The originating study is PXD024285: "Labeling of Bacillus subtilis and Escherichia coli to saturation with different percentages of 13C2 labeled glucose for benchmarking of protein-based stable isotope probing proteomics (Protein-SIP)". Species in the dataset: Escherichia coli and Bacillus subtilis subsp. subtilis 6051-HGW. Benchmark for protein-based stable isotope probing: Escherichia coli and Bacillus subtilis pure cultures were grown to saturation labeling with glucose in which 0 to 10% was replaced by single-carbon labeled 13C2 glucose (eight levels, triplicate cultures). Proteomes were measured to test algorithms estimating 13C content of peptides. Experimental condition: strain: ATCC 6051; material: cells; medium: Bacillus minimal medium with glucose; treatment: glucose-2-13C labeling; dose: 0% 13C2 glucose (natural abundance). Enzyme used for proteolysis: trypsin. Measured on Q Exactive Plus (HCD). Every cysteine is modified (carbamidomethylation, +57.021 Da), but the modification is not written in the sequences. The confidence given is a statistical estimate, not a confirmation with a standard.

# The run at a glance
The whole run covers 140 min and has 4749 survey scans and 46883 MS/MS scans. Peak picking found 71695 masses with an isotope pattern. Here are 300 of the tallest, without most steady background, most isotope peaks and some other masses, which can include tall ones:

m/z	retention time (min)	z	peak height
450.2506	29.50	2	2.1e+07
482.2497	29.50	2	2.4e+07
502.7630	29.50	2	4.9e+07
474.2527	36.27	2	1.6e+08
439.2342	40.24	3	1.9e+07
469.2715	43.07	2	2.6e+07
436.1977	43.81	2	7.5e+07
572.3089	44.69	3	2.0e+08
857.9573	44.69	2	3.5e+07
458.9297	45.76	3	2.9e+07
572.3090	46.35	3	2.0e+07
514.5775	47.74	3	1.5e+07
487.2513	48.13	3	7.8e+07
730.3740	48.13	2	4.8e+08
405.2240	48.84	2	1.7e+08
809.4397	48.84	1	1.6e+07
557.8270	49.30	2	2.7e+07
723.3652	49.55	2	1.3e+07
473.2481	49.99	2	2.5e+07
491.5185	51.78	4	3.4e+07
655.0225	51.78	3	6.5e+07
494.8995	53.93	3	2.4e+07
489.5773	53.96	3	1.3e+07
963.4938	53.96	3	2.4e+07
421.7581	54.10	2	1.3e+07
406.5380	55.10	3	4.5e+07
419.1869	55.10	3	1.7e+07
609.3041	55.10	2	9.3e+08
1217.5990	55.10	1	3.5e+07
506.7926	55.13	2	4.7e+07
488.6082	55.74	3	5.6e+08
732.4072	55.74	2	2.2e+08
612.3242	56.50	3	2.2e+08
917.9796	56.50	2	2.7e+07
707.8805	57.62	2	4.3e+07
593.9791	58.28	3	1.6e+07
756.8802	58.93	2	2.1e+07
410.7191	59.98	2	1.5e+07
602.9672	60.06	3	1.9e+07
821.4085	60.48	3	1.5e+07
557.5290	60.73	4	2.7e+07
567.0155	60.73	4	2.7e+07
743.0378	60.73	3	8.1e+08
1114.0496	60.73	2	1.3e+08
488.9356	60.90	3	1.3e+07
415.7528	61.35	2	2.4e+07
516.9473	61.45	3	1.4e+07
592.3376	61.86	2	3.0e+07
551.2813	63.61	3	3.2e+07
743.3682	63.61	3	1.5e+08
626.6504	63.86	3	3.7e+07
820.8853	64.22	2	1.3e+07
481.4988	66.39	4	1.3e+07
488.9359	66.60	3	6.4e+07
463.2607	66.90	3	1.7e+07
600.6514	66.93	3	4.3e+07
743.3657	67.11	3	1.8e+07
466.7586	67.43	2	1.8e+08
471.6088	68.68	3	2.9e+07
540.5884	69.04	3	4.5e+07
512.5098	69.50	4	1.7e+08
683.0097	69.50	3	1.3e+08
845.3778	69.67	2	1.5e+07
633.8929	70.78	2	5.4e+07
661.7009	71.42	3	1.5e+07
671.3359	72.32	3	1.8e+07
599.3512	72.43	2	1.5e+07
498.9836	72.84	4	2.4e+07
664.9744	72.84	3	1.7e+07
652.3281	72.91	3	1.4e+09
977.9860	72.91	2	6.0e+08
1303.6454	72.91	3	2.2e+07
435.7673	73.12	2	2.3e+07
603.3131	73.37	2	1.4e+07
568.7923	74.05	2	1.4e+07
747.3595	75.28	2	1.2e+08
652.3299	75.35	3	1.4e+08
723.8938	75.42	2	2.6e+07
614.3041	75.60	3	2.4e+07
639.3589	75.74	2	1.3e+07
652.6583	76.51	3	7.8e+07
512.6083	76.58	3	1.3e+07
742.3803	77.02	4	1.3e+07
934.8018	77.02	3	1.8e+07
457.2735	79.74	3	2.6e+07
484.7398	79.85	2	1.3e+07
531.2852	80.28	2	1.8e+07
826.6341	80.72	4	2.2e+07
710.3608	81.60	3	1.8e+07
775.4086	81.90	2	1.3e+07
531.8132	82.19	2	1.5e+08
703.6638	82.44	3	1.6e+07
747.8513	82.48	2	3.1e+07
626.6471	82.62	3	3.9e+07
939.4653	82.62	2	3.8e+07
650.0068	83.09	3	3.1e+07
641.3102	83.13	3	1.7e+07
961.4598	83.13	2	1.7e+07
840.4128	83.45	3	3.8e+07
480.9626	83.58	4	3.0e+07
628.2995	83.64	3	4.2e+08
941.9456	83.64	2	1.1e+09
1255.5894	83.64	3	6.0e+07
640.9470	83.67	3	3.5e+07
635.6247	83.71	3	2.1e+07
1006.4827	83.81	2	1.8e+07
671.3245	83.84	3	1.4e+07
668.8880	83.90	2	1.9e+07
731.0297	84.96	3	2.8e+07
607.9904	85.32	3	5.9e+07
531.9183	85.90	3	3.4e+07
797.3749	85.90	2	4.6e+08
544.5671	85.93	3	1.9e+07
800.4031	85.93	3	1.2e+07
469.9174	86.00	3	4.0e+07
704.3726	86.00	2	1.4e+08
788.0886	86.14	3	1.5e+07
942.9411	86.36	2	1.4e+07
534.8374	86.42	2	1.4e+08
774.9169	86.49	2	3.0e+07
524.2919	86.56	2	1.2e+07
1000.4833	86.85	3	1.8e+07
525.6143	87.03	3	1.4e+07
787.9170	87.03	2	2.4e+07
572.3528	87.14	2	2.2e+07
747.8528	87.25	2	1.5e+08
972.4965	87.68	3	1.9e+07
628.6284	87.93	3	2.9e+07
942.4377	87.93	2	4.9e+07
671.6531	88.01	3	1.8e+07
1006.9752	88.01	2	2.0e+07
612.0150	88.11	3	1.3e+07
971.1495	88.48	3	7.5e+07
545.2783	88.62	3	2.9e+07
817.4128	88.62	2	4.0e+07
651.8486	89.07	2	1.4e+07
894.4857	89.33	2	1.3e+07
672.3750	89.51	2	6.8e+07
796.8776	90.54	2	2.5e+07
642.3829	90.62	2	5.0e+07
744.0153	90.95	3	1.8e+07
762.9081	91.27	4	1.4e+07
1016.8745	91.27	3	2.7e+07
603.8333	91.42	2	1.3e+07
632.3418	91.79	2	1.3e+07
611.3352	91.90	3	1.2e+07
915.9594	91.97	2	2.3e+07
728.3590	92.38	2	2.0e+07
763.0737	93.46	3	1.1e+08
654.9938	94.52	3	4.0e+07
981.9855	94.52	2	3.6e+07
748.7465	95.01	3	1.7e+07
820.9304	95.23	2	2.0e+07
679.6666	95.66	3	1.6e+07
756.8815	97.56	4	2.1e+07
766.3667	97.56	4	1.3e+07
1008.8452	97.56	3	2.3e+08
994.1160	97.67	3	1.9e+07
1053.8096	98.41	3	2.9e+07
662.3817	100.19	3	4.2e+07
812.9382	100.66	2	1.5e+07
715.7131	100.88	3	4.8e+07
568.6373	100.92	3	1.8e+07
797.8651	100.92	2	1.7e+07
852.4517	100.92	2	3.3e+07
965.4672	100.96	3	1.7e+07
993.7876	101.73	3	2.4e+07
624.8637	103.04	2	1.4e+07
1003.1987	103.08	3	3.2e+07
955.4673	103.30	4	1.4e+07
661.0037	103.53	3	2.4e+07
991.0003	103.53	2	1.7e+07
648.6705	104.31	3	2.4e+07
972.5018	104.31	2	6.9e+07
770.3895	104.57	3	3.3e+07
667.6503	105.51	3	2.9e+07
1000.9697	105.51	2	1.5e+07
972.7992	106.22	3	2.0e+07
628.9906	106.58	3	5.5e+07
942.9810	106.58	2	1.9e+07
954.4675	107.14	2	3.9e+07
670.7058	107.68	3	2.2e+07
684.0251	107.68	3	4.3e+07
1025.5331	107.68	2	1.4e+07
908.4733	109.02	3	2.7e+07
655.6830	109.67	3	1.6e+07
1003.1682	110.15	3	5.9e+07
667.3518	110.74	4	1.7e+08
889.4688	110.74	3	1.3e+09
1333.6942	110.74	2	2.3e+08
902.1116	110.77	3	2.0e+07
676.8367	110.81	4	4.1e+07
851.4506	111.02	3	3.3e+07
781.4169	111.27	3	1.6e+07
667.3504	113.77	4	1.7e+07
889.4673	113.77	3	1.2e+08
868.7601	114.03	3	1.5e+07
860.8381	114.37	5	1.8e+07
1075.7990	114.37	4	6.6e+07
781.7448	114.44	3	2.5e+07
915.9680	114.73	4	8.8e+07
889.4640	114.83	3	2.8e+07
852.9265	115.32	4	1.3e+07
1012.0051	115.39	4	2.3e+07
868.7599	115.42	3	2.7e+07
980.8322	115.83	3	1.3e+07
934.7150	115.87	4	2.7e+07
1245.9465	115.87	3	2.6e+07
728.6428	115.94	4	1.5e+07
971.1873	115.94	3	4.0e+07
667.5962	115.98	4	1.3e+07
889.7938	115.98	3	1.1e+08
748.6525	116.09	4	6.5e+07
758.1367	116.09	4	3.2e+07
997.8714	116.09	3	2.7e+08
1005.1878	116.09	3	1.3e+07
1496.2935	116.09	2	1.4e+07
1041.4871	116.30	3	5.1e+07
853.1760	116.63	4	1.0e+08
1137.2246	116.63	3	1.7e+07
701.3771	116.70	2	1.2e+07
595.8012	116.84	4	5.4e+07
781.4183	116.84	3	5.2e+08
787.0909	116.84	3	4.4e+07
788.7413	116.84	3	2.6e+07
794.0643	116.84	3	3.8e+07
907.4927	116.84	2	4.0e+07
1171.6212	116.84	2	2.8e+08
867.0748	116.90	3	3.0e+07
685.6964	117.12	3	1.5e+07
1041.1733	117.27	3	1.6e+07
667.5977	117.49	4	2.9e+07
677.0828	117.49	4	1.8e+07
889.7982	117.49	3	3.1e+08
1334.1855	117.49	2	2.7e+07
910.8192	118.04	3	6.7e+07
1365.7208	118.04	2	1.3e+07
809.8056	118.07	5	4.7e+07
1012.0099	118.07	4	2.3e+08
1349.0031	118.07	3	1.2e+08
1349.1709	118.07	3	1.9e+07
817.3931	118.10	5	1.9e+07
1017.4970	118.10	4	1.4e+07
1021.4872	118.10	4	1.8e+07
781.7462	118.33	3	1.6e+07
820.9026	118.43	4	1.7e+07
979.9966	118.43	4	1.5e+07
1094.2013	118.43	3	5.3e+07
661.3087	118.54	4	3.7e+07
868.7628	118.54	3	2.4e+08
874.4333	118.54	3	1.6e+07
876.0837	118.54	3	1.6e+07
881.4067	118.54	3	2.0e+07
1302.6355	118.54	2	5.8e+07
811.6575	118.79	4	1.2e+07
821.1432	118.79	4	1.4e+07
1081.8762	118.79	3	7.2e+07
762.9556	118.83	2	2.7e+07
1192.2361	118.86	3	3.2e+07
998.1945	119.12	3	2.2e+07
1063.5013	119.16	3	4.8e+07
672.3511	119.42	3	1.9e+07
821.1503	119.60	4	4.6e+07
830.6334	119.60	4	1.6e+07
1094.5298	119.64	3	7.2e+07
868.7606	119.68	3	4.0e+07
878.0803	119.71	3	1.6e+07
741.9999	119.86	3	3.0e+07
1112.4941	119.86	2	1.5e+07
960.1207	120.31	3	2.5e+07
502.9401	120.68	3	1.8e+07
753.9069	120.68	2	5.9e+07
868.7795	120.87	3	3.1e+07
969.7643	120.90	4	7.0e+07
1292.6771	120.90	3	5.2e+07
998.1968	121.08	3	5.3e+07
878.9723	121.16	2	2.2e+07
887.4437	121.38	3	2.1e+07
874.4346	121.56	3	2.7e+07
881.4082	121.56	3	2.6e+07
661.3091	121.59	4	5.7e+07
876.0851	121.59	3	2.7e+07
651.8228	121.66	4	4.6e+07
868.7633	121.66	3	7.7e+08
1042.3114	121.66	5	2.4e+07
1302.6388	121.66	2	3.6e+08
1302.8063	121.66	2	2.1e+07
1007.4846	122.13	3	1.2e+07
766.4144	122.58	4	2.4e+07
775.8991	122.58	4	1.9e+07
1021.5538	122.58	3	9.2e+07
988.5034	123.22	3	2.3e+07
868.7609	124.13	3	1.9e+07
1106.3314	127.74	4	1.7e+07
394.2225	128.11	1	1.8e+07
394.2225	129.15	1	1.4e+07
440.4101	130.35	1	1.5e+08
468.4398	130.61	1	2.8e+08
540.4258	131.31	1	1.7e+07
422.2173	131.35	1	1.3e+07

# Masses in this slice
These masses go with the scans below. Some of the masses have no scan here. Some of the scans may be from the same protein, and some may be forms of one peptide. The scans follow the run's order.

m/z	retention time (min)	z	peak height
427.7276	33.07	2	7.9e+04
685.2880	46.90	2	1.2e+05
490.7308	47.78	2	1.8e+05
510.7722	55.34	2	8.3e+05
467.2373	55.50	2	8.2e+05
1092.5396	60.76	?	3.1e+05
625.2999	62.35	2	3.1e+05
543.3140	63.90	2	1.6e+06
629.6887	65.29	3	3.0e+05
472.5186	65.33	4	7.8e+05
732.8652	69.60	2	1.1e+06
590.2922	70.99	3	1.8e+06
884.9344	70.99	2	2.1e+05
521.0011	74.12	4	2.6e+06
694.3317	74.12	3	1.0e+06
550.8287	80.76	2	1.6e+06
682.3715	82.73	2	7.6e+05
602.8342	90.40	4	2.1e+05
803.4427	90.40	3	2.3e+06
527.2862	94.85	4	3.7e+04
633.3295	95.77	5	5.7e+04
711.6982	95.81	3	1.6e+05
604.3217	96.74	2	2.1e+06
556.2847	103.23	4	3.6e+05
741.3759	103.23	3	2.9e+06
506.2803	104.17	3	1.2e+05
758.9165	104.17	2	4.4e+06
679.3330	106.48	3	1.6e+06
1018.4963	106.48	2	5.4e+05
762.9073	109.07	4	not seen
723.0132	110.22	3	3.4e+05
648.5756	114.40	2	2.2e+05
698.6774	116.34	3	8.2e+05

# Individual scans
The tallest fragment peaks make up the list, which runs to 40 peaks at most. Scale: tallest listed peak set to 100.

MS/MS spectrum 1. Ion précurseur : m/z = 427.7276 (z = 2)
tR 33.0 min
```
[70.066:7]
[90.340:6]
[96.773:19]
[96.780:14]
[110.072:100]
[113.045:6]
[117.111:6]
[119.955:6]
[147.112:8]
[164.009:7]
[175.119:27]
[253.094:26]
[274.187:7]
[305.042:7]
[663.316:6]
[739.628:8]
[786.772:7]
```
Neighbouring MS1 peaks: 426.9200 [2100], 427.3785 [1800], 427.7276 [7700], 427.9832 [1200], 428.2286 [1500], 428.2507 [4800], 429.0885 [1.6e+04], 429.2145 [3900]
Hits:
* HDNITVR (85%)
* something else (15%)
Annotated peaks: 110.07: H immonium | 175.12: y1 | 253.09: b2 | 274.19: y2 | 663.32: b6-NH3

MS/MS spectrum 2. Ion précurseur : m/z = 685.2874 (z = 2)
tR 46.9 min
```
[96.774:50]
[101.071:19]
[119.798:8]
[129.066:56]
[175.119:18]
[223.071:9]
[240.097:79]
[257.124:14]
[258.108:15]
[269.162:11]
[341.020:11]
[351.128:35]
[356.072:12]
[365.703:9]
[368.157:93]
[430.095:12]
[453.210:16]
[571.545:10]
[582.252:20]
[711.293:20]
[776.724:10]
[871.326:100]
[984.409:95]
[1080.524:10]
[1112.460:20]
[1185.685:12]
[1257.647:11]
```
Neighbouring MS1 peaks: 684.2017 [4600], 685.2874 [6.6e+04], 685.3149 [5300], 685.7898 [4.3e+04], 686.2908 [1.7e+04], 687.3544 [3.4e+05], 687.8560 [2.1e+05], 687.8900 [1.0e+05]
Hits:
* EQQLCEEYDR (99%)
Annotated peaks: 101.07: Q immonium | 175.12: y1 | 240.10: b2-H2O | 257.12: int. QQ | 258.11: b2 | 368.16: b3-H2O | 453.21: y3 | 582.25: y4 | 711.29: y5 | 871.33: y6 | 984.41: y7 | 1112.46: y8

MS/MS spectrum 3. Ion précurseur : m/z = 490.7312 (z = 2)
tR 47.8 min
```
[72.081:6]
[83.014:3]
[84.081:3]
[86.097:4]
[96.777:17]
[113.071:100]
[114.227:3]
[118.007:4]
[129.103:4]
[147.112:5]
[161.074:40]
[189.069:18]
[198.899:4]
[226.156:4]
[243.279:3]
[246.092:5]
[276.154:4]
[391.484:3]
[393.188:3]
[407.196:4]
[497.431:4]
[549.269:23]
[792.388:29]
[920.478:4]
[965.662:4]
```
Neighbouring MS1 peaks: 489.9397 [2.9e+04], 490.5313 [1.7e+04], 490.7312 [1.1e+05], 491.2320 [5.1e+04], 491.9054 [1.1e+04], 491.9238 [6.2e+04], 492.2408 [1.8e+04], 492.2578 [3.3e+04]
Hits:
* GMGSVAAMEK (99%)
Annotated peaks: 72.08: V immonium | 84.08: K-NH3 immonium | 129.10: y1-H2O | 147.11: y1 | 161.07: a2 | 189.07: b2 | 246.09: b3 | 276.15: y2 | 407.20: y3 | 549.27: y5 | 792.39: y8

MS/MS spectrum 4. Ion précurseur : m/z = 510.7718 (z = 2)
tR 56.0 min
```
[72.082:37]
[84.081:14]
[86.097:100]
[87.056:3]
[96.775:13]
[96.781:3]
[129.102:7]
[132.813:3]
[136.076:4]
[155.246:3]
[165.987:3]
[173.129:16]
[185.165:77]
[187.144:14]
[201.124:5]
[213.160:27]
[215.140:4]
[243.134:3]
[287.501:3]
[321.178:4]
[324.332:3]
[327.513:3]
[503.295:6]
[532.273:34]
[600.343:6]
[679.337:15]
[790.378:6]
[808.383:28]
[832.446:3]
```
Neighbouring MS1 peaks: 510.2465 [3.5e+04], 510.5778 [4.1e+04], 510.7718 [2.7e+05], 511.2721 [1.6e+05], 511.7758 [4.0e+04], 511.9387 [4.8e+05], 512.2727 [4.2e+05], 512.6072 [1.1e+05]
Hits:
* VIEFPNSSK (99%)
Annotated peaks: 72.08: V immonium | 84.08: K-NH3 immonium | 86.10: L/I immonium | 87.06: N immonium | 129.10: y1-H2O | 185.17: a2 | 213.16: b2 | 215.14: int. IE-CO | 243.13: int. IE | 321.18: y3 | 532.27: y5 | 679.34: y6 | 790.38: y7-H2O | 808.38: y7

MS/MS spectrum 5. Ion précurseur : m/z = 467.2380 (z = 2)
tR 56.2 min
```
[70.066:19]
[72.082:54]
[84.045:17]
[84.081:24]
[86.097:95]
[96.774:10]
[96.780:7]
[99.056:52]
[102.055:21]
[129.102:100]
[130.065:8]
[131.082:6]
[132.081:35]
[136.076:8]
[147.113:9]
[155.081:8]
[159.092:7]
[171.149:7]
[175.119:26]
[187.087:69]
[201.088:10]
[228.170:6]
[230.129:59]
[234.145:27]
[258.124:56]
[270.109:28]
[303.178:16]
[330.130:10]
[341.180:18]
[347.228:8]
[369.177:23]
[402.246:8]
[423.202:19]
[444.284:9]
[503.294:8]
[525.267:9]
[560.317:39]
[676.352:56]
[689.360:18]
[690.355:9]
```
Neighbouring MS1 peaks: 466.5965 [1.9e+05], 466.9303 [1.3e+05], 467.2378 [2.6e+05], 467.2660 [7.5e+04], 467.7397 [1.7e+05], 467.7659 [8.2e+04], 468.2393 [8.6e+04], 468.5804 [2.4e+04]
Hits:
* AWAEELSK (98%)
Annotated peaks: 84.05: E-H2O immonium | 84.08: K-NH3 immonium | 86.10: L/I immonium | 102.06: E immonium | 129.10: y1-H2O | 147.11: y1 | 159.09: W immonium | 230.13: a2 | 234.15: y2 | 258.12: b2 | 330.13: int. AEE | 347.23: y3 | 423.20: y7-NH3^2 | 676.35: y6
Another precursor seems to contribute: VKPGDVLEGTVQR [z=3] - 175.12: y1 | 228.17: b2 | 303.18: y2 | 402.25: y3 | 503.29: y4 | 560.32: y5 | 689.36: y6

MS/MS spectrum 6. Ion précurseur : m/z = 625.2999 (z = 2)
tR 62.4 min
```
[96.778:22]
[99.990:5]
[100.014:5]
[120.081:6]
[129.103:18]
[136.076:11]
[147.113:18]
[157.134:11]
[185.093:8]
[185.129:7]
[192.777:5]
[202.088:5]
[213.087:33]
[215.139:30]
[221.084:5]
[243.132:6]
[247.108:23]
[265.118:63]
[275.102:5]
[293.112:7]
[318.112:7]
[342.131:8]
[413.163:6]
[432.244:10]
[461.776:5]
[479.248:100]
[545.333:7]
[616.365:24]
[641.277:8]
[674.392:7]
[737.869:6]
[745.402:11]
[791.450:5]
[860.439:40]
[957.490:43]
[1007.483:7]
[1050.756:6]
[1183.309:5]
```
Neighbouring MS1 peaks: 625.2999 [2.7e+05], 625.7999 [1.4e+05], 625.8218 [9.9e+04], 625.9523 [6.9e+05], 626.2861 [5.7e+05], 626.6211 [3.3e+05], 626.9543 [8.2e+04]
Hits:
* EYPDEAIDVAK (99%)
Annotated peaks: 129.10: y1-H2O | 136.08: Y immonium | 147.11: y1 | 157.13: int. AI-CO | 185.09: int. PD-CO | 185.13: int. AI | 213.09: int. PD | 265.12: a2 | 275.10: b2-H2O | 293.11: b2 | 342.13: int. PDE | 413.16: int. PDEA | 432.24: y4 | 479.25: y9^2 | 545.33: y5 | 616.37: y6 | 641.28: int. PDEAID | 745.40: y7 | 860.44: y8 | 957.49: y9

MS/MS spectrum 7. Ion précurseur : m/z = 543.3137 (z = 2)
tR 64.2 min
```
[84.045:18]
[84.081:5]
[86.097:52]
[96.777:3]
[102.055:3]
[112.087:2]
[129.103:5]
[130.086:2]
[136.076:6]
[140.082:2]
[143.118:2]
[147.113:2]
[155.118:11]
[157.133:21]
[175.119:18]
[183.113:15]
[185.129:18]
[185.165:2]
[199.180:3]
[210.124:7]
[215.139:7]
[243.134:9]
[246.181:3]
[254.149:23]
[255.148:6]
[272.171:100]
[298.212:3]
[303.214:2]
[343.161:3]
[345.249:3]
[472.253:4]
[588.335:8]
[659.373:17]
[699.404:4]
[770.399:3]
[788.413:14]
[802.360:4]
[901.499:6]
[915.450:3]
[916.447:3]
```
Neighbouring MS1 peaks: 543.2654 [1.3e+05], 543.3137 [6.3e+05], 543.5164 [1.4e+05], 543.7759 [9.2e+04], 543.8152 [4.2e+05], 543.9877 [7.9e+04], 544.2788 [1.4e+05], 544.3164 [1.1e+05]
Hits:
* ALIEAGADVVK (99%)
Annotated peaks: 84.05: E-H2O immonium | 84.08: K-NH3 immonium | 86.10: L/I immonium | 102.06: E immonium | 129.10: y1-H2O | 130.09: y1-NH3 | 147.11: y1 | 157.13: a2 | 185.13: b2 | 246.18: y2 | 298.21: b3 | 343.16: int. GADV | 345.25: y3 | 588.34: y6 | 659.37: y7 | 770.40: y8-H2O | 788.41: y8 | 901.50: y9

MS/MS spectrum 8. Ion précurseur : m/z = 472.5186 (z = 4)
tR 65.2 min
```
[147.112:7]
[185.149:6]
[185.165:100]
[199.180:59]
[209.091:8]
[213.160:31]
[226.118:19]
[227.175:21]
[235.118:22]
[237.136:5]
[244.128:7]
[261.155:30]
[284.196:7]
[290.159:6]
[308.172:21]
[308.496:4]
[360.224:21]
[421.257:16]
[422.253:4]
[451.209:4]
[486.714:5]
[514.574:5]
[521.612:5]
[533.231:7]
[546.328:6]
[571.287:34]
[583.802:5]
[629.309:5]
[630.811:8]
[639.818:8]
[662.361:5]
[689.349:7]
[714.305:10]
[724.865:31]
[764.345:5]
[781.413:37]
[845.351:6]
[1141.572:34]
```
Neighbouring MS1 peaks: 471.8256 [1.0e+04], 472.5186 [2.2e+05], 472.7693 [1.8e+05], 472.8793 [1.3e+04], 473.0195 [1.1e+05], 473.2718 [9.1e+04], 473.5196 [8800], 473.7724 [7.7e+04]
Hits:
* ILVLAVHPHMETSVVNK (99%)
Annotated peaks: 147.11: y1 | 185.17: int. LV-CO | 199.18: a2 | 213.16: int. LV | 227.18: b2 | 235.12: int. HP | 237.14: int. VH | 244.13: y2-NH3 | 261.16: y2 | 284.20: int. VLA | 308.17: int. AVH | 360.22: y3 | 421.26: int. LAVH | 546.33: y5 | 571.29: y10^2 | 630.81: y11-H2O^2 | 639.82: y11^2 | 662.36: b12-H2O^2 | 689.35: y12^2 | 724.87: y13^2 | 781.41: y14^2 | 1141.57: y10

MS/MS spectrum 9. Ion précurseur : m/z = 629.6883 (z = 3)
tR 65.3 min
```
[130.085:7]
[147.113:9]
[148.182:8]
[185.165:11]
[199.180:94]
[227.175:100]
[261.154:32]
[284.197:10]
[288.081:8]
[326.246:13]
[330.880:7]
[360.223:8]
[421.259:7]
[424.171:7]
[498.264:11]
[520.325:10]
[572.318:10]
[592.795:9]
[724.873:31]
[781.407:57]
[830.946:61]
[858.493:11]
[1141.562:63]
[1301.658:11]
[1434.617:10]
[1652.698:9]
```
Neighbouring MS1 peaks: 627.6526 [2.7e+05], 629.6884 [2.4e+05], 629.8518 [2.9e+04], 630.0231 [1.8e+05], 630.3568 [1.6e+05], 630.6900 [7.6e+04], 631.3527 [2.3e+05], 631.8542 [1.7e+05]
The same neutral mass as scan 8, at another charge and at about the same time. Shared peaks include scan 8's b2, y1, y2, y3, y10, y13^2 and y14^2.
Hits:
* ILVLAVHPHMETSVVNK (90%)
Annotated peaks: 130.09: y1-NH3 | 147.11: y1 | 199.18: a2 | 227.18: b2 | 261.15: y2 | 284.20: int. VLA | 326.25: b3 | 360.22: y3 | 724.87: y13^2 | 781.41: y14^2 | 830.95: y15^2 | 1141.56: y10

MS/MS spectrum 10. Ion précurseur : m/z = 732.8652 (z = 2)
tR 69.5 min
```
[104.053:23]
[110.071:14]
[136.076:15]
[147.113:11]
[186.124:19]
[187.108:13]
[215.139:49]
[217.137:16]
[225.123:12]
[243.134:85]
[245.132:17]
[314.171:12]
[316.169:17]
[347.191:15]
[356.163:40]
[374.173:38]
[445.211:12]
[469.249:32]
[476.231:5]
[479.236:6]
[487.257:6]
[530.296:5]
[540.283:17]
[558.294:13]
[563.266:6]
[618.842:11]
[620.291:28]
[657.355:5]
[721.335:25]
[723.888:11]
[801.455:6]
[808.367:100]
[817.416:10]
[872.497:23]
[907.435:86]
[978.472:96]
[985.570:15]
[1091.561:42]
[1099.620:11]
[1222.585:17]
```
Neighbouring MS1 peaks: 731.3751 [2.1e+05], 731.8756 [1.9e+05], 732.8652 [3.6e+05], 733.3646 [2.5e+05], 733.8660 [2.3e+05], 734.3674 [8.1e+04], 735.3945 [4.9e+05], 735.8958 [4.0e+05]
Hits:
* ELMLAVSTGSEAEK (99%)
Annotated peaks: 104.05: M immonium | 147.11: y1 | 187.11: int. VS | 215.14: a2 | 217.14: int. LM-CO | 225.12: b2-H2O | 243.13: b2 | 245.13: int. LM | 316.17: int. MLA | 347.19: y3 | 356.16: b3-H2O | 374.17: b3 | 445.21: y9-H2O^2 | 469.25: b4-H2O | 476.23: y4 | 487.26: b4 | 530.30: a5 | 540.28: b5-H2O | 558.29: b5 | 563.27: y5 | 620.29: y6 | 721.34: y7 | 808.37: y8 | 907.44: y9 | 978.47: y10 | 1091.56: y11 | 1222.59: y12

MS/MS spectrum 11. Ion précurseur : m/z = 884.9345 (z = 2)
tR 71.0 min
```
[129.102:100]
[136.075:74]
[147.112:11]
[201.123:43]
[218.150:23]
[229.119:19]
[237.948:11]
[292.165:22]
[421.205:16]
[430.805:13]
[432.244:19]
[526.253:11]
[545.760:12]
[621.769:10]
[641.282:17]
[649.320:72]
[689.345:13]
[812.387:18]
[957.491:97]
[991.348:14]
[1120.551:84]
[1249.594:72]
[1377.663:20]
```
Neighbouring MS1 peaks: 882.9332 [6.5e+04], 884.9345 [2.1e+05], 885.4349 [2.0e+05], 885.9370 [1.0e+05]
Compared with scan 6, this peptide measures about 519.27 Da heavier. Recurring here: that scan's y1, y4 and y9. Moved by the same mass: that scan's b2 to 812.39 (b6 here).
Hits:
* DLYKEYPDEAIDVAK (99%)
Annotated peaks: 129.10: y1-H2O | 136.08: Y immonium | 147.11: y1 | 201.12: a2 | 218.15: y2 | 229.12: b2 | 292.17: int. YK | 421.21: int. YKE | 432.24: y4 | 526.25: int. PDEAI | 641.28: int. PDEAID | 649.32: b5 | 689.35: y12^2 | 812.39: b6 | 957.49: y9 | 1120.55: y10 | 1249.59: y11

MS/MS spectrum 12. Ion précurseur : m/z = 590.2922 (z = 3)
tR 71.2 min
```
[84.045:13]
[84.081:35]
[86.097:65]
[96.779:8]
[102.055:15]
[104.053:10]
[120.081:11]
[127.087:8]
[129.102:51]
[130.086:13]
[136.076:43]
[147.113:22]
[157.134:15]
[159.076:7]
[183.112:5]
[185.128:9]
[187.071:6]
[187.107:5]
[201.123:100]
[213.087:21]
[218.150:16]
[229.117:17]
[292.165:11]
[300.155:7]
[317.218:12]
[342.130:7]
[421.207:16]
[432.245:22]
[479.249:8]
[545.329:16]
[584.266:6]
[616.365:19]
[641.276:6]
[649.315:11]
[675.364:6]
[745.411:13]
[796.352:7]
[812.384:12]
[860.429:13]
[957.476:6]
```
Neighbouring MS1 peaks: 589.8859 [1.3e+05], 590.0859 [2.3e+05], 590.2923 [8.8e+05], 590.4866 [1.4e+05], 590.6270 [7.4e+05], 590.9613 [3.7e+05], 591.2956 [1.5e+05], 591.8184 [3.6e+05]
Same neutral mass as scan 11, at another charge and at about the same time. Recurring here: that scan's b2, b5, b6, y1, y2, y4 and y9.
Hits:
* DLYKEYPDEAIDVAK (99%)
Annotated peaks: 84.05: E-H2O immonium | 84.08: K-NH3 immonium | 86.10: L/I immonium | 102.06: E immonium | 129.10: y1-H2O | 130.09: y1-NH3 | 136.08: Y immonium | 147.11: y1 | 157.13: int. AI-CO | 185.13: int. AI | 201.12: a2 | 213.09: int. PD | 218.15: y2 | 229.12: b2 | 292.17: int. YK | 300.16: int. AID | 317.22: y3 | 342.13: int. PDE | 421.21: int. YKE | 432.25: y4 | 479.25: y9^2 | 545.33: y5 | 584.27: int. YKEY | 616.37: y6 | 641.28: int. PDEAID | 649.32: b5 | 745.41: y7 | 812.38: b6 | 860.43: y8 | 957.48: y9

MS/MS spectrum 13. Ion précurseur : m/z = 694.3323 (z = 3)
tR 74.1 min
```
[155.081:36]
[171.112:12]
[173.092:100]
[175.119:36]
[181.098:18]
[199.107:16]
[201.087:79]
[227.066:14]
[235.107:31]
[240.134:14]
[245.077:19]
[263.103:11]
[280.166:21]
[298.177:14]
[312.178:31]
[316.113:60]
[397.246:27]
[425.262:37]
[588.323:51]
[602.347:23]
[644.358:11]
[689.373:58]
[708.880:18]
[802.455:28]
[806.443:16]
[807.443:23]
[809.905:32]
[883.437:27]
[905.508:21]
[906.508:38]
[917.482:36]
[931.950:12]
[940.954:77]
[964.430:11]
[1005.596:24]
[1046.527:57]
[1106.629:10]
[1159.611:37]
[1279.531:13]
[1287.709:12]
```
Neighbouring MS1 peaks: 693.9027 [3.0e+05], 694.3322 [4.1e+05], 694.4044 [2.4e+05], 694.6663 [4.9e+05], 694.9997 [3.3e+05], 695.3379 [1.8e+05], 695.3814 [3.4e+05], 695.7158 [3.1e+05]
Hits:
* AEDFSDEKIEDLTYLHR (99%)
Annotated peaks: 173.09: a2 | 175.12: y1 | 201.09: b2 | 227.07: int. ED-H2O | 235.11: int. FS | 245.08: int. ED | 263.10: int. DF | 312.18: y2 | 316.11: b3 | 425.26: y3 | 588.32: y4 | 644.36: y10^2 | 689.37: y5 | 708.88: y11^2 | 802.46: y6 | 809.91: y13^2 | 883.44: y14^2 | 917.48: y7 | 931.95: y15-H2O^2 | 940.95: y15^2 | 1046.53: y8 | 1159.61: y9 | 1279.53: b11 | 1287.71: y10

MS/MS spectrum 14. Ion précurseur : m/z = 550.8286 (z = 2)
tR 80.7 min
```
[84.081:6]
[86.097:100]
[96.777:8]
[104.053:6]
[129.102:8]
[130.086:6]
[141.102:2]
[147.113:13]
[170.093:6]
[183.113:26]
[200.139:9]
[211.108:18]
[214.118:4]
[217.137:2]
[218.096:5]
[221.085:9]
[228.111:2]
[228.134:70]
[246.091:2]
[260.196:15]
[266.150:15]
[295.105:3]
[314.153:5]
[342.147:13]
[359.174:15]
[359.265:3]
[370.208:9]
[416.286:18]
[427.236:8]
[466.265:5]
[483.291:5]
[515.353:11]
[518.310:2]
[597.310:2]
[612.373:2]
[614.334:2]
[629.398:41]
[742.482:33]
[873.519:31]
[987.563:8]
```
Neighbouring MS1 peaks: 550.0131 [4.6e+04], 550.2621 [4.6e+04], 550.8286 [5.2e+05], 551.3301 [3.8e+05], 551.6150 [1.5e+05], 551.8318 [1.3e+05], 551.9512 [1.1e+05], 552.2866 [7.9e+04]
Hits:
* LNMLNVGVIK (99%)
Annotated peaks: 84.08: K-NH3 immonium | 86.10: L/I immonium | 104.05: M immonium | 129.10: y1-H2O | 130.09: y1-NH3 | 147.11: y1 | 200.14: a2 | 211.11: b2-NH3 | 214.12: int. NV | 218.10: int. NM-CO | 228.13: b2 | 246.09: int. NM | 260.20: y2 | 342.15: b3-NH3 | 359.17: b3 | 359.27: y3 | 370.21: int. NVGV | 416.29: y4 | 515.35: y5 | 612.37: y6-NH3 | 629.40: y6 | 742.48: y7 | 873.52: y8 | 987.56: y9

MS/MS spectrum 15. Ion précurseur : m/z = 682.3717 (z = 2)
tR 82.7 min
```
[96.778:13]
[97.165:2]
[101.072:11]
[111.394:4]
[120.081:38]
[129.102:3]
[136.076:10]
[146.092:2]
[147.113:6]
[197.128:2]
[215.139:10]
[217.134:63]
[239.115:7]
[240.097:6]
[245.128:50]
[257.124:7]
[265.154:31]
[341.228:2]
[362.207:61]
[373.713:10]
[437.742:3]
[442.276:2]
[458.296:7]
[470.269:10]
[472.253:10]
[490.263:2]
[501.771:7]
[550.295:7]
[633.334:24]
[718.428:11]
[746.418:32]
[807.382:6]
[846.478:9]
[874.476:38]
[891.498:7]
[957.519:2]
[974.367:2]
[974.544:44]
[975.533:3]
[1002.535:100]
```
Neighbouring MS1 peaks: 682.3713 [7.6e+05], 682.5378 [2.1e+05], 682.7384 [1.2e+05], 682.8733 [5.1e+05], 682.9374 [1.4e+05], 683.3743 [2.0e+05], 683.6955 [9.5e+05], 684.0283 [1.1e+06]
Hits:
* RLAEYIQQPFV (99%)
Annotated peaks: 101.07: Q immonium | 120.08: F immonium | 136.08: Y immonium | 217.13: int. PF-CO | 245.13: int. PF | 257.12: int. QQ | 265.15: y2 | 341.23: b3 | 362.21: y3 | 373.71: b6^2 | 437.74: b7^2 | 442.28: a4 | 470.27: b4 | 472.25: y4-H2O | 490.26: y4 | 501.77: b8^2 | 550.30: b9^2 | 633.33: b5 | 718.43: a6 | 746.42: b6 | 846.48: a7 | 874.48: b7 | 974.54: a8 | 1002.54: b8

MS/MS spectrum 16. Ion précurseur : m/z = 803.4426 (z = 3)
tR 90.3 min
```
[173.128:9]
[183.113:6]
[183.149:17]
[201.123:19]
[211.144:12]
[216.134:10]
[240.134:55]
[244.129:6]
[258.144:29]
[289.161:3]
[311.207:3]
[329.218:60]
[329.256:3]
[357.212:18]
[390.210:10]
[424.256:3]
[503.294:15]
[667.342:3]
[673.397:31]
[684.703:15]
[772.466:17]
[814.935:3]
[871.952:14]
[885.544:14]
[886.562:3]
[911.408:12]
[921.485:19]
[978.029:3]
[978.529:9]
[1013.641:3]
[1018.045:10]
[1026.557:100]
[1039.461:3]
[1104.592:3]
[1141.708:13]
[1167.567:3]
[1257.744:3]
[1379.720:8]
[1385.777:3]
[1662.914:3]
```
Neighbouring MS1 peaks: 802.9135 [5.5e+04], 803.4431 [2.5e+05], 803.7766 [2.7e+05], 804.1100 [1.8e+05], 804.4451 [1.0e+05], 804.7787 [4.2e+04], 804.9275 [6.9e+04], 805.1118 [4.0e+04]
Hits:
* ISGVPIVNNEEDQKLVGIITNR (99%)
Annotated peaks: 173.13: a2 | 183.11: b2-H2O | 183.15: int. PI-CO | 201.12: b2 | 211.14: int. PI | 240.13: b3-H2O | 244.13: int. SGV | 258.14: b3 | 289.16: y2 | 329.22: a4 | 357.21: b4 | 390.21: y3 | 424.26: int. PIVN | 503.29: y4 | 667.34: int. PIVNNE | 673.40: y6 | 772.47: y7 | 814.94: y14^2 | 871.95: y15^2 | 885.54: y8 | 921.49: y16^2 | 978.03: y17^2 | 1013.64: y9 | 1018.05: y18-NH3^2 | 1026.56: y18^2 | 1104.59: y20^2 | 1141.71: y10 | 1385.78: y12

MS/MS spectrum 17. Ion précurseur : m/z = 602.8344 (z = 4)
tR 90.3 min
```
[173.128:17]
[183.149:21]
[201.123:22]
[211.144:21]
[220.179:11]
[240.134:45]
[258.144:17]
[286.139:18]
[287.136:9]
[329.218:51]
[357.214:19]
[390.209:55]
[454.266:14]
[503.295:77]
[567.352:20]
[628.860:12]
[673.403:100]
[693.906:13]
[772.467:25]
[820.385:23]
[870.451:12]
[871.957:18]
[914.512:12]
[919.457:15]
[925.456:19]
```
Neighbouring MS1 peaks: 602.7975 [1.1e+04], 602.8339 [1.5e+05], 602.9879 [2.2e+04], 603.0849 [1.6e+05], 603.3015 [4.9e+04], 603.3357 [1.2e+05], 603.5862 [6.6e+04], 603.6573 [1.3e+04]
Same neutral mass as scan 16, at another charge and at about the same time. Shared peaks include scan 16's b2, b3, b4, y3, y4, y6, y7 and y15^2.
Hits:
* ISGVPIVNNEEDQKLVGIITNR (99%)
Annotated peaks: 173.13: a2 | 183.15: int. PI-CO | 201.12: b2 | 211.14: int. PI | 240.13: b3-H2O | 258.14: b3 | 329.22: a4 | 357.21: b4 | 390.21: y3 | 454.27: b5 | 503.30: y4 | 567.35: b6 | 628.86: y11^2 | 673.40: y6 | 772.47: y7 | 871.96: y15^2

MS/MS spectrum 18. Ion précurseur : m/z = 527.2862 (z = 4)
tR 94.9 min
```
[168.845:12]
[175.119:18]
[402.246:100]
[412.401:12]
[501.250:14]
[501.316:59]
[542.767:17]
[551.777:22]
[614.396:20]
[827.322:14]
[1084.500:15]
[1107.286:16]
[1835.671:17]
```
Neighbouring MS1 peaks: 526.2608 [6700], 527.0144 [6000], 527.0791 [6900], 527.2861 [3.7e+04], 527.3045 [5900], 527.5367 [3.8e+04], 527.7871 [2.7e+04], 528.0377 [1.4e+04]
Hits:
* TPYKGPVEETVYQLVGGLR (90%)
Annotated peaks: 175.12: y1 | 402.25: y4 | 501.25: b9^2 | 501.32: y5 | 542.77: b10-H2O^2 | 551.78: b10^2 | 614.40: y6

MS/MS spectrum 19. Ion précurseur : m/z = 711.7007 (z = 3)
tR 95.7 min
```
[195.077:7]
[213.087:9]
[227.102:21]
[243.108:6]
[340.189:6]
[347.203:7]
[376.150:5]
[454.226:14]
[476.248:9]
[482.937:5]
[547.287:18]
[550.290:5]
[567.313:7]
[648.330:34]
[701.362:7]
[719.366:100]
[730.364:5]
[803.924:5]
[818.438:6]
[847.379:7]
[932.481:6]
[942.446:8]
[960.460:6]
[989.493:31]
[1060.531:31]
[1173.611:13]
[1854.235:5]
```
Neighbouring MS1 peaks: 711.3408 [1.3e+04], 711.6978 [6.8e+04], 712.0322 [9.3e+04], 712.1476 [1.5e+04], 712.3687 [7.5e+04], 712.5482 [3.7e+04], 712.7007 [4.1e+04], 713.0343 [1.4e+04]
Hits:
* ETYPELNIIAGNVATAEATR (99%)
Annotated peaks: 213.09: b2-H2O | 227.10: int. PE | 243.11: int. AGN | 347.20: y3 | 376.15: b3-H2O | 454.23: int. PELN | 476.25: y4 | 547.29: y5 | 567.31: int. PELNI | 648.33: y6 | 701.36: y7-H2O | 719.37: y7 | 818.44: y8 | 847.38: b7 | 932.48: y9 | 942.45: b8-H2O | 960.46: b8 | 989.49: y10 | 1060.53: y11 | 1173.61: y12

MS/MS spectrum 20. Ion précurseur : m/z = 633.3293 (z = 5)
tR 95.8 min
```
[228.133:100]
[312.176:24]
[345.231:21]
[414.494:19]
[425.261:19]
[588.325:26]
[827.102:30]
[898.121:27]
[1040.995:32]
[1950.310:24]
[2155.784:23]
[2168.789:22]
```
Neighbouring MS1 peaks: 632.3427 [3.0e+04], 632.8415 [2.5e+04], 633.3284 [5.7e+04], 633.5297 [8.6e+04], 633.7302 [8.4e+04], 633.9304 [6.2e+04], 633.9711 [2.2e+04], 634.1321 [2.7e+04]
Compared with scan 13, this peptide measures about 1081.64 Da heavier. The peaks in common include that scan's y2, y3 and y4.
Hits:
* LNMLNVGVIKAEDFSDEKIEDLTYLHR (60%)
* something else (40%)
Annotated peaks: 228.13: b2 | 312.18: y2 | 425.26: y3 | 588.33: y4 | 1041.00: y17^2

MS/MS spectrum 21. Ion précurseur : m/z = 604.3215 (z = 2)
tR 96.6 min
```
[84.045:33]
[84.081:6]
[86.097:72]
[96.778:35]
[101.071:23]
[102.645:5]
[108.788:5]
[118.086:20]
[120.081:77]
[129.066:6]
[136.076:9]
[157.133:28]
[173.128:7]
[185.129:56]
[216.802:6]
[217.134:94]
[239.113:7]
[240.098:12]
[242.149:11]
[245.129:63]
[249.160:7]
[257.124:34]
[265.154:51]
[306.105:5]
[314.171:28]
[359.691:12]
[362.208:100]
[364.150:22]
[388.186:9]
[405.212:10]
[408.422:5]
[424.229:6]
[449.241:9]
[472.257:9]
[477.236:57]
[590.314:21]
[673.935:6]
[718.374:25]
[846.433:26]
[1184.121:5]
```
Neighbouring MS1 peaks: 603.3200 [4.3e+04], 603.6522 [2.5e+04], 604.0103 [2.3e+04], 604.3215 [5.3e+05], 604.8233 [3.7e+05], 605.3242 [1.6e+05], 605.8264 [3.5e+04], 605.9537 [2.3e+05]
Compared with scan 15, this peptide measures about 156.10 Da lighter. Shared peaks include that scan's y2 and y3. Moved by the same mass: that scan's b3 to 185.13 (b2 here), b4 to 314.17 (b3 here), b5 to 477.24 (b4 here), b6 to 590.31 (b5 here), b7 to 718.37 (b6 here).
Hits:
* LAEYIQQPFV (99%)
Annotated peaks: 84.05: E-H2O immonium | 86.10: L/I immonium | 101.07: Q immonium | 118.09: y1 | 120.08: F immonium | 136.08: Y immonium | 157.13: a2 | 185.13: b2 | 217.13: int. PF-CO | 242.15: int. IQ | 245.13: int. PF | 257.12: int. QQ | 265.15: y2 | 314.17: b3 | 362.21: y3 | 364.15: int. AEY | 405.21: int. YIQ | 449.24: a4 | 472.26: y4-H2O | 477.24: b4 | 590.31: b5 | 718.37: b6 | 846.43: b7

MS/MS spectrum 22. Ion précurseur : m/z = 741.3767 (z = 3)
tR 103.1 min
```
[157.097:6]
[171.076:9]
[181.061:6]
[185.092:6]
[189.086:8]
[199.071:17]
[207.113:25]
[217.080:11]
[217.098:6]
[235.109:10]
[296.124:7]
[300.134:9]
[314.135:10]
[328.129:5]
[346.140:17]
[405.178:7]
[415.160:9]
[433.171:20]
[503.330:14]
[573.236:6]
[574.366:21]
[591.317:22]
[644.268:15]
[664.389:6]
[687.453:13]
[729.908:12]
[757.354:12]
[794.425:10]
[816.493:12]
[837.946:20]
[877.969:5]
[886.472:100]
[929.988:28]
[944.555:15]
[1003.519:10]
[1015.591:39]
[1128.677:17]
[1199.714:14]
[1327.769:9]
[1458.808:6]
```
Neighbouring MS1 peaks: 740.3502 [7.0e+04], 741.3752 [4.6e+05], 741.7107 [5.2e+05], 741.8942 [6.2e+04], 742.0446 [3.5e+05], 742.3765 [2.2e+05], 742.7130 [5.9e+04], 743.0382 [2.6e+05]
Hits:
* ESFSPSEMQAIAQELASLRK (99%)
Annotated peaks: 157.10: int. SP-CO | 185.09: int. SP | 189.09: a2 | 199.07: b2-H2O | 207.11: int. SF-CO | 217.08: b2 | 217.10: int. SF-H2O | 235.11: int. SF | 296.12: int. PSE-H2O | 314.14: int. PSE | 346.14: b3-H2O | 433.17: b4-H2O | 503.33: y4 | 573.24: int. PSEMQ | 574.37: y5 | 644.27: int. PSEMQA | 664.39: y12^2 | 687.45: y6 | 729.91: y13^2 | 794.43: y14^2 | 816.49: y7 | 837.95: y15^2 | 886.47: y16^2 | 929.99: y17^2 | 944.56: y8 | 1003.52: y18^2 | 1015.59: y9 | 1128.68: y10 | 1199.71: y11 | 1327.77: y12 | 1458.81: y13

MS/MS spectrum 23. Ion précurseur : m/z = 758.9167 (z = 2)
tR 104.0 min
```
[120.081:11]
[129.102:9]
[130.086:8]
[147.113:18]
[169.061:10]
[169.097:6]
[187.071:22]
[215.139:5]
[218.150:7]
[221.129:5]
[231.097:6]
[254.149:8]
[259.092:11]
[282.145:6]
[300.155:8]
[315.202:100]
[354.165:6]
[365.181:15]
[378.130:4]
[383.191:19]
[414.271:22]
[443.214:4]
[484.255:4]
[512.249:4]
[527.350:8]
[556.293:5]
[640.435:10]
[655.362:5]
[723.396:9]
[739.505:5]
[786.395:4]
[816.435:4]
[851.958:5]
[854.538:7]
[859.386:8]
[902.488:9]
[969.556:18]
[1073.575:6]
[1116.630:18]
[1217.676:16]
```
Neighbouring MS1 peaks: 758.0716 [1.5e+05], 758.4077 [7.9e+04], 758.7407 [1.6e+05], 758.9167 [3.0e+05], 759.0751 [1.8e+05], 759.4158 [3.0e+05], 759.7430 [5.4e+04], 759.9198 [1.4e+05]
Hits:
* EGLTFDDVLLVPAK (99%)
Annotated peaks: 120.08: F immonium | 129.10: y1-H2O | 130.09: y1-NH3 | 147.11: y1 | 169.06: b2-H2O | 169.10: int. PA | 187.07: b2 | 215.14: int. LT | 218.15: y2 | 282.15: b3-H2O | 300.16: b3 | 315.20: y3 | 378.13: int. FDD | 383.19: b4-H2O | 414.27: y4 | 443.21: int. DDVL | 527.35: y5 | 640.44: y6 | 739.51: y7 | 854.54: y8 | 859.39: b8-H2O | 969.56: y9 | 1116.63: y10 | 1217.68: y11

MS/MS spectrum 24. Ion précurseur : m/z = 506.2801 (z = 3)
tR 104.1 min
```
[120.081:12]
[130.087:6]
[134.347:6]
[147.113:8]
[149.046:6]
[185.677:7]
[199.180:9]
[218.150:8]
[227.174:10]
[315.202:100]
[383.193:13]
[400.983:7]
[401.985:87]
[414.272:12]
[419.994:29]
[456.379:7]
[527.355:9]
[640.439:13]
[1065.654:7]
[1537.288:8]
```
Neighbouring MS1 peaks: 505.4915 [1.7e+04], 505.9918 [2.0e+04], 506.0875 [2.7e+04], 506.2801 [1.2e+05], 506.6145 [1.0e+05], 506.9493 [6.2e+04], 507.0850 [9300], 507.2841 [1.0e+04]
The same neutral mass as scan 23, in a different charge state and at about the same time. Shared peaks include that scan's y1, y2, y3, y4, y5 and y6.
Hits:
* EGLTFDDVLLVPAK (90%)
Annotated peaks: 120.08: F immonium | 130.09: y1-NH3 | 147.11: y1 | 199.18: int. LL-CO | 218.15: y2 | 227.17: int. LL | 315.20: y3 | 383.19: b4-H2O | 414.27: y4 | 527.36: y5 | 640.44: y6

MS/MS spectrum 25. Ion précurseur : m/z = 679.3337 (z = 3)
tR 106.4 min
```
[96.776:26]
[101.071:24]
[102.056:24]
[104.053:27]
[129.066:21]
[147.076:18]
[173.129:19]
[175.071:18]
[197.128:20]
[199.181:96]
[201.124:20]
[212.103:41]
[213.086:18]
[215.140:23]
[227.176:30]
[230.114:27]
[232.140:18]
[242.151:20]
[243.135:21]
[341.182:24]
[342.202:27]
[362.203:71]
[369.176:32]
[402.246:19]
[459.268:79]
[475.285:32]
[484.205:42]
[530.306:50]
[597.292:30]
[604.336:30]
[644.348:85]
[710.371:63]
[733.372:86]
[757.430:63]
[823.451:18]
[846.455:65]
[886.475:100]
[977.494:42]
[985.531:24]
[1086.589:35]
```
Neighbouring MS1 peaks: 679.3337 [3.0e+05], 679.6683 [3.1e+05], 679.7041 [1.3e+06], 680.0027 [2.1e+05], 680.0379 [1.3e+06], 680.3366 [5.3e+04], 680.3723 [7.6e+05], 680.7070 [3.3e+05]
Hits:
* SSPNTETLTQMIEEISQK (90%)
Annotated peaks: 101.07: Q immonium | 102.06: E immonium | 104.05: M immonium | 147.08: a2 | 175.07: b2 | 362.20: y3 | 475.29: y4 | 733.37: y6 | 846.46: y7 | 977.49: y8

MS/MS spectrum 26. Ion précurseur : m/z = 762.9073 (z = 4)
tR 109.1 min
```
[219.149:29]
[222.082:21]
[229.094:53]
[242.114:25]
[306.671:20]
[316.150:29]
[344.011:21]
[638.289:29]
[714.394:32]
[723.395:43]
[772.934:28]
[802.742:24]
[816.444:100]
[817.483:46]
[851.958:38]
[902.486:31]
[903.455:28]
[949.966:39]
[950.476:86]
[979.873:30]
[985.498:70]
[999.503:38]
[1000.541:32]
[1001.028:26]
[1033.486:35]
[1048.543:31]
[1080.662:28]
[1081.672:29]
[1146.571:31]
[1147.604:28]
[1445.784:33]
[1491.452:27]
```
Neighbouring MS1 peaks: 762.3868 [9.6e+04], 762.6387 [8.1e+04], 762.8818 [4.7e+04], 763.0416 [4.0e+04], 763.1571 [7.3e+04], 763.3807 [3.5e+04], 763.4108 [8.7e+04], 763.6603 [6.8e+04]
Hits:
* ISDVMTKEELVTASVGTTLDEAEKILQK (90%)
Annotated peaks: 316.15: b3 | 714.39: y13-H2O^2 | 723.40: y13^2 | 772.93: y14^2 | 816.44: y15^2 | 851.96: y16^2 | 902.49: y17^2 | 1033.49: b9 | 1146.57: b10 | 1445.78: y13

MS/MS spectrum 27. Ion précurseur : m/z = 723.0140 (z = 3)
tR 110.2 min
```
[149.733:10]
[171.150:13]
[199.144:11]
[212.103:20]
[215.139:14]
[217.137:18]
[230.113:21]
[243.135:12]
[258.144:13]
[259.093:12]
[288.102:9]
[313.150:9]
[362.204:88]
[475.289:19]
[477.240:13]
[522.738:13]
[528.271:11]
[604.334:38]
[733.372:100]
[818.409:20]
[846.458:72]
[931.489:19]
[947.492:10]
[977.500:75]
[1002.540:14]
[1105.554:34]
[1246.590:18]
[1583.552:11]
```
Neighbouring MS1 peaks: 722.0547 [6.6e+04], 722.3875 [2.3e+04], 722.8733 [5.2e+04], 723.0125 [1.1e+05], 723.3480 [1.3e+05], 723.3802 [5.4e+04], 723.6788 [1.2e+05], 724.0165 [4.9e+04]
Compared with scan 25, the neutral mass is about 131.04 Da heavier. The peaks in common include that scan's y3, y4, y6, y7 and y8.
Hits:
* MSSPNTETLTQMIEEISQK (90%)
Annotated peaks: 212.10: int. PN | 215.14: int. TL | 230.11: int. TQ | 243.14: int. IE | 258.14: y2-NH3 | 259.09: int. EE | 288.10: b3-H2O | 313.15: int. PNT | 362.20: y3 | 475.29: y4 | 604.33: y5 | 733.37: y6 | 846.46: y7 | 977.50: y8 | 1105.55: y9

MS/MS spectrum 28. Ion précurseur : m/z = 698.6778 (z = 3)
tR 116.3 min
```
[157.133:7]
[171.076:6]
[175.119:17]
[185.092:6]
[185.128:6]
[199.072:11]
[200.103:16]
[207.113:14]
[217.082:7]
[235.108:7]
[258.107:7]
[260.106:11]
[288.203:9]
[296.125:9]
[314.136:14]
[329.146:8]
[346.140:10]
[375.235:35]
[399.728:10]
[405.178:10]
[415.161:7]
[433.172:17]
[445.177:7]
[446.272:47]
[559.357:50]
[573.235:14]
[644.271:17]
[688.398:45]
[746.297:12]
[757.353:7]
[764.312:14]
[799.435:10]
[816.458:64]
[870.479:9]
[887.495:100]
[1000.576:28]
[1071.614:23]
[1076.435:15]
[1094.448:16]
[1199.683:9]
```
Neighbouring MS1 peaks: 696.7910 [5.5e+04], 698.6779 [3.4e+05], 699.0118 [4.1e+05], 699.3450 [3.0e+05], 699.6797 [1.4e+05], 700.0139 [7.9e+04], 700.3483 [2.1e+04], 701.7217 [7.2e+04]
Compared with scan 22, the neutral mass is about 128.10 Da lighter. Recurring here: scan 22's b2. Shifted by that mass: scan 22's y4 to 375.24 (y3 here), y5 to 446.27 (y4 here), y6 to 559.36 (y5 here), y7 to 688.40 (y6 here), y8 to 816.46 (y7 here).
Hits:
* ESFSPSEMQAIAQELASLR (99%)
Annotated peaks: 157.13: int. AI-CO | 175.12: y1 | 185.09: int. SP | 185.13: int. AI | 199.07: b2-H2O | 200.10: int. QA | 207.11: int. SF-CO | 217.08: b2 | 235.11: int. SF | 258.11: int. QE | 260.11: int. MQ | 288.20: y2 | 296.13: int. PSE-H2O | 314.14: int. PSE | 329.15: int. AQE | 346.14: b3-H2O | 375.24: y3 | 399.73: y7-H2O^2 | 433.17: b4-H2O | 445.18: int. PSEM | 446.27: y4 | 559.36: y5 | 573.24: int. PSEMQ | 644.27: int. PSEMQA | 688.40: y6 | 746.30: b7-H2O | 764.31: b7 | 799.44: y7-NH3 | 816.46: y7 | 887.50: y8 | 1000.58: y9 | 1071.61: y10 | 1076.44: b10-H2O | 1094.45: b10 | 1199.68: y11

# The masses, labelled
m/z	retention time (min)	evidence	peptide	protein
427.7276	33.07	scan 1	HDNITVR	ywrO
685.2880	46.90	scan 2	EQQLCEEYDR	ywrO
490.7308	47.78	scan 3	GMGSVAAMEK	guaB
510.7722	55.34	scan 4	VIEFPNSSK	guaB
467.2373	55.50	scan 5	AWAEELSK	ywrO
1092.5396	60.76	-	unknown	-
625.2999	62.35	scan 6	EYPDEAIDVAK	ywrO
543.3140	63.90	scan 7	ALIEAGADVVK	guaB
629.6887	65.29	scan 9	ILVLAVHPHMETSVVNK	ywrO
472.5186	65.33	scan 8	ILVLAVHPHMETSVVNK	ywrO
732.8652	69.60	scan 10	ELMLAVSTGSEAEK	ywrO
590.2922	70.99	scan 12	DLYKEYPDEAIDVAK	ywrO
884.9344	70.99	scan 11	DLYKEYPDEAIDVAK	ywrO
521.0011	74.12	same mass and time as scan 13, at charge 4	AEDFSDEKIEDLTYLHR	yfkK
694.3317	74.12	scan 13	AEDFSDEKIEDLTYLHR	yfkK
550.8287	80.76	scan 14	LNMLNVGVIK	yfkK
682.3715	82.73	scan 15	RLAEYIQQPFV	ywrO
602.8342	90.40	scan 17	ISGVPIVNNEEDQKLVGIITNR	guaB
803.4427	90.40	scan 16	ISGVPIVNNEEDQKLVGIITNR	guaB
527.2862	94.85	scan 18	TPYKGPVEETVYQLVGGLR	guaB
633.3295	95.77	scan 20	LNMLNVGVIKAEDFSDEKIEDLTYLHR (uncertain)	yfkK, if the peptide is right
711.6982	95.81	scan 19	ETYPELNIIAGNVATAEATR	guaB
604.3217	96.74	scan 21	LAEYIQQPFV	ywrO
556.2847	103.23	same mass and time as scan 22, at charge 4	ESFSPSEMQAIAQELASLRK	yfkK
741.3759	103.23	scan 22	ESFSPSEMQAIAQELASLRK	yfkK
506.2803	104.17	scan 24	EGLTFDDVLLVPAK	guaB
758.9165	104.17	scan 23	EGLTFDDVLLVPAK	guaB
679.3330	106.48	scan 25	SSPNTETLTQMIEEISQK	yfkK
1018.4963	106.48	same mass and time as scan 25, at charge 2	SSPNTETLTQMIEEISQK	yfkK
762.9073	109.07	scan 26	ISDVMTKEELVTASVGTTLDEAEKILQK	guaB
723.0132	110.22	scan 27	MSSPNTETLTQMIEEISQK	yfkK
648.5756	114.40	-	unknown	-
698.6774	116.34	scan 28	ESFSPSEMQAIAQELASLR	yfkK

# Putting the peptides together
- Scans 1, 2, 5, 6, 8, 9, 10, 11, 12, 15 and 21: 9 peptides of General stress protein 14 (ywrO, P80871). These scans cover residues 3-59, 100-113 and 165-175 of its 175 residues.
- Scans 3, 4, 7, 16, 17, 18, 19, 23, 24 and 26: 8 peptides of Inosine-5'-monophosphate dehydrogenase (guaB, P21879). These scans cover residues 9-22, 120-141, 153-180, 207-215, 269-299, 390-399 and 422-440 of its 488 residues.
- Scans 13, 14, 22, 25, 27 and 28: 6 peptides of UPF0435 protein YfkK (yfkK, O35019). These scans cover residues 1-46 and 52-71 of its 71 residues. Scan 20 may belong here too.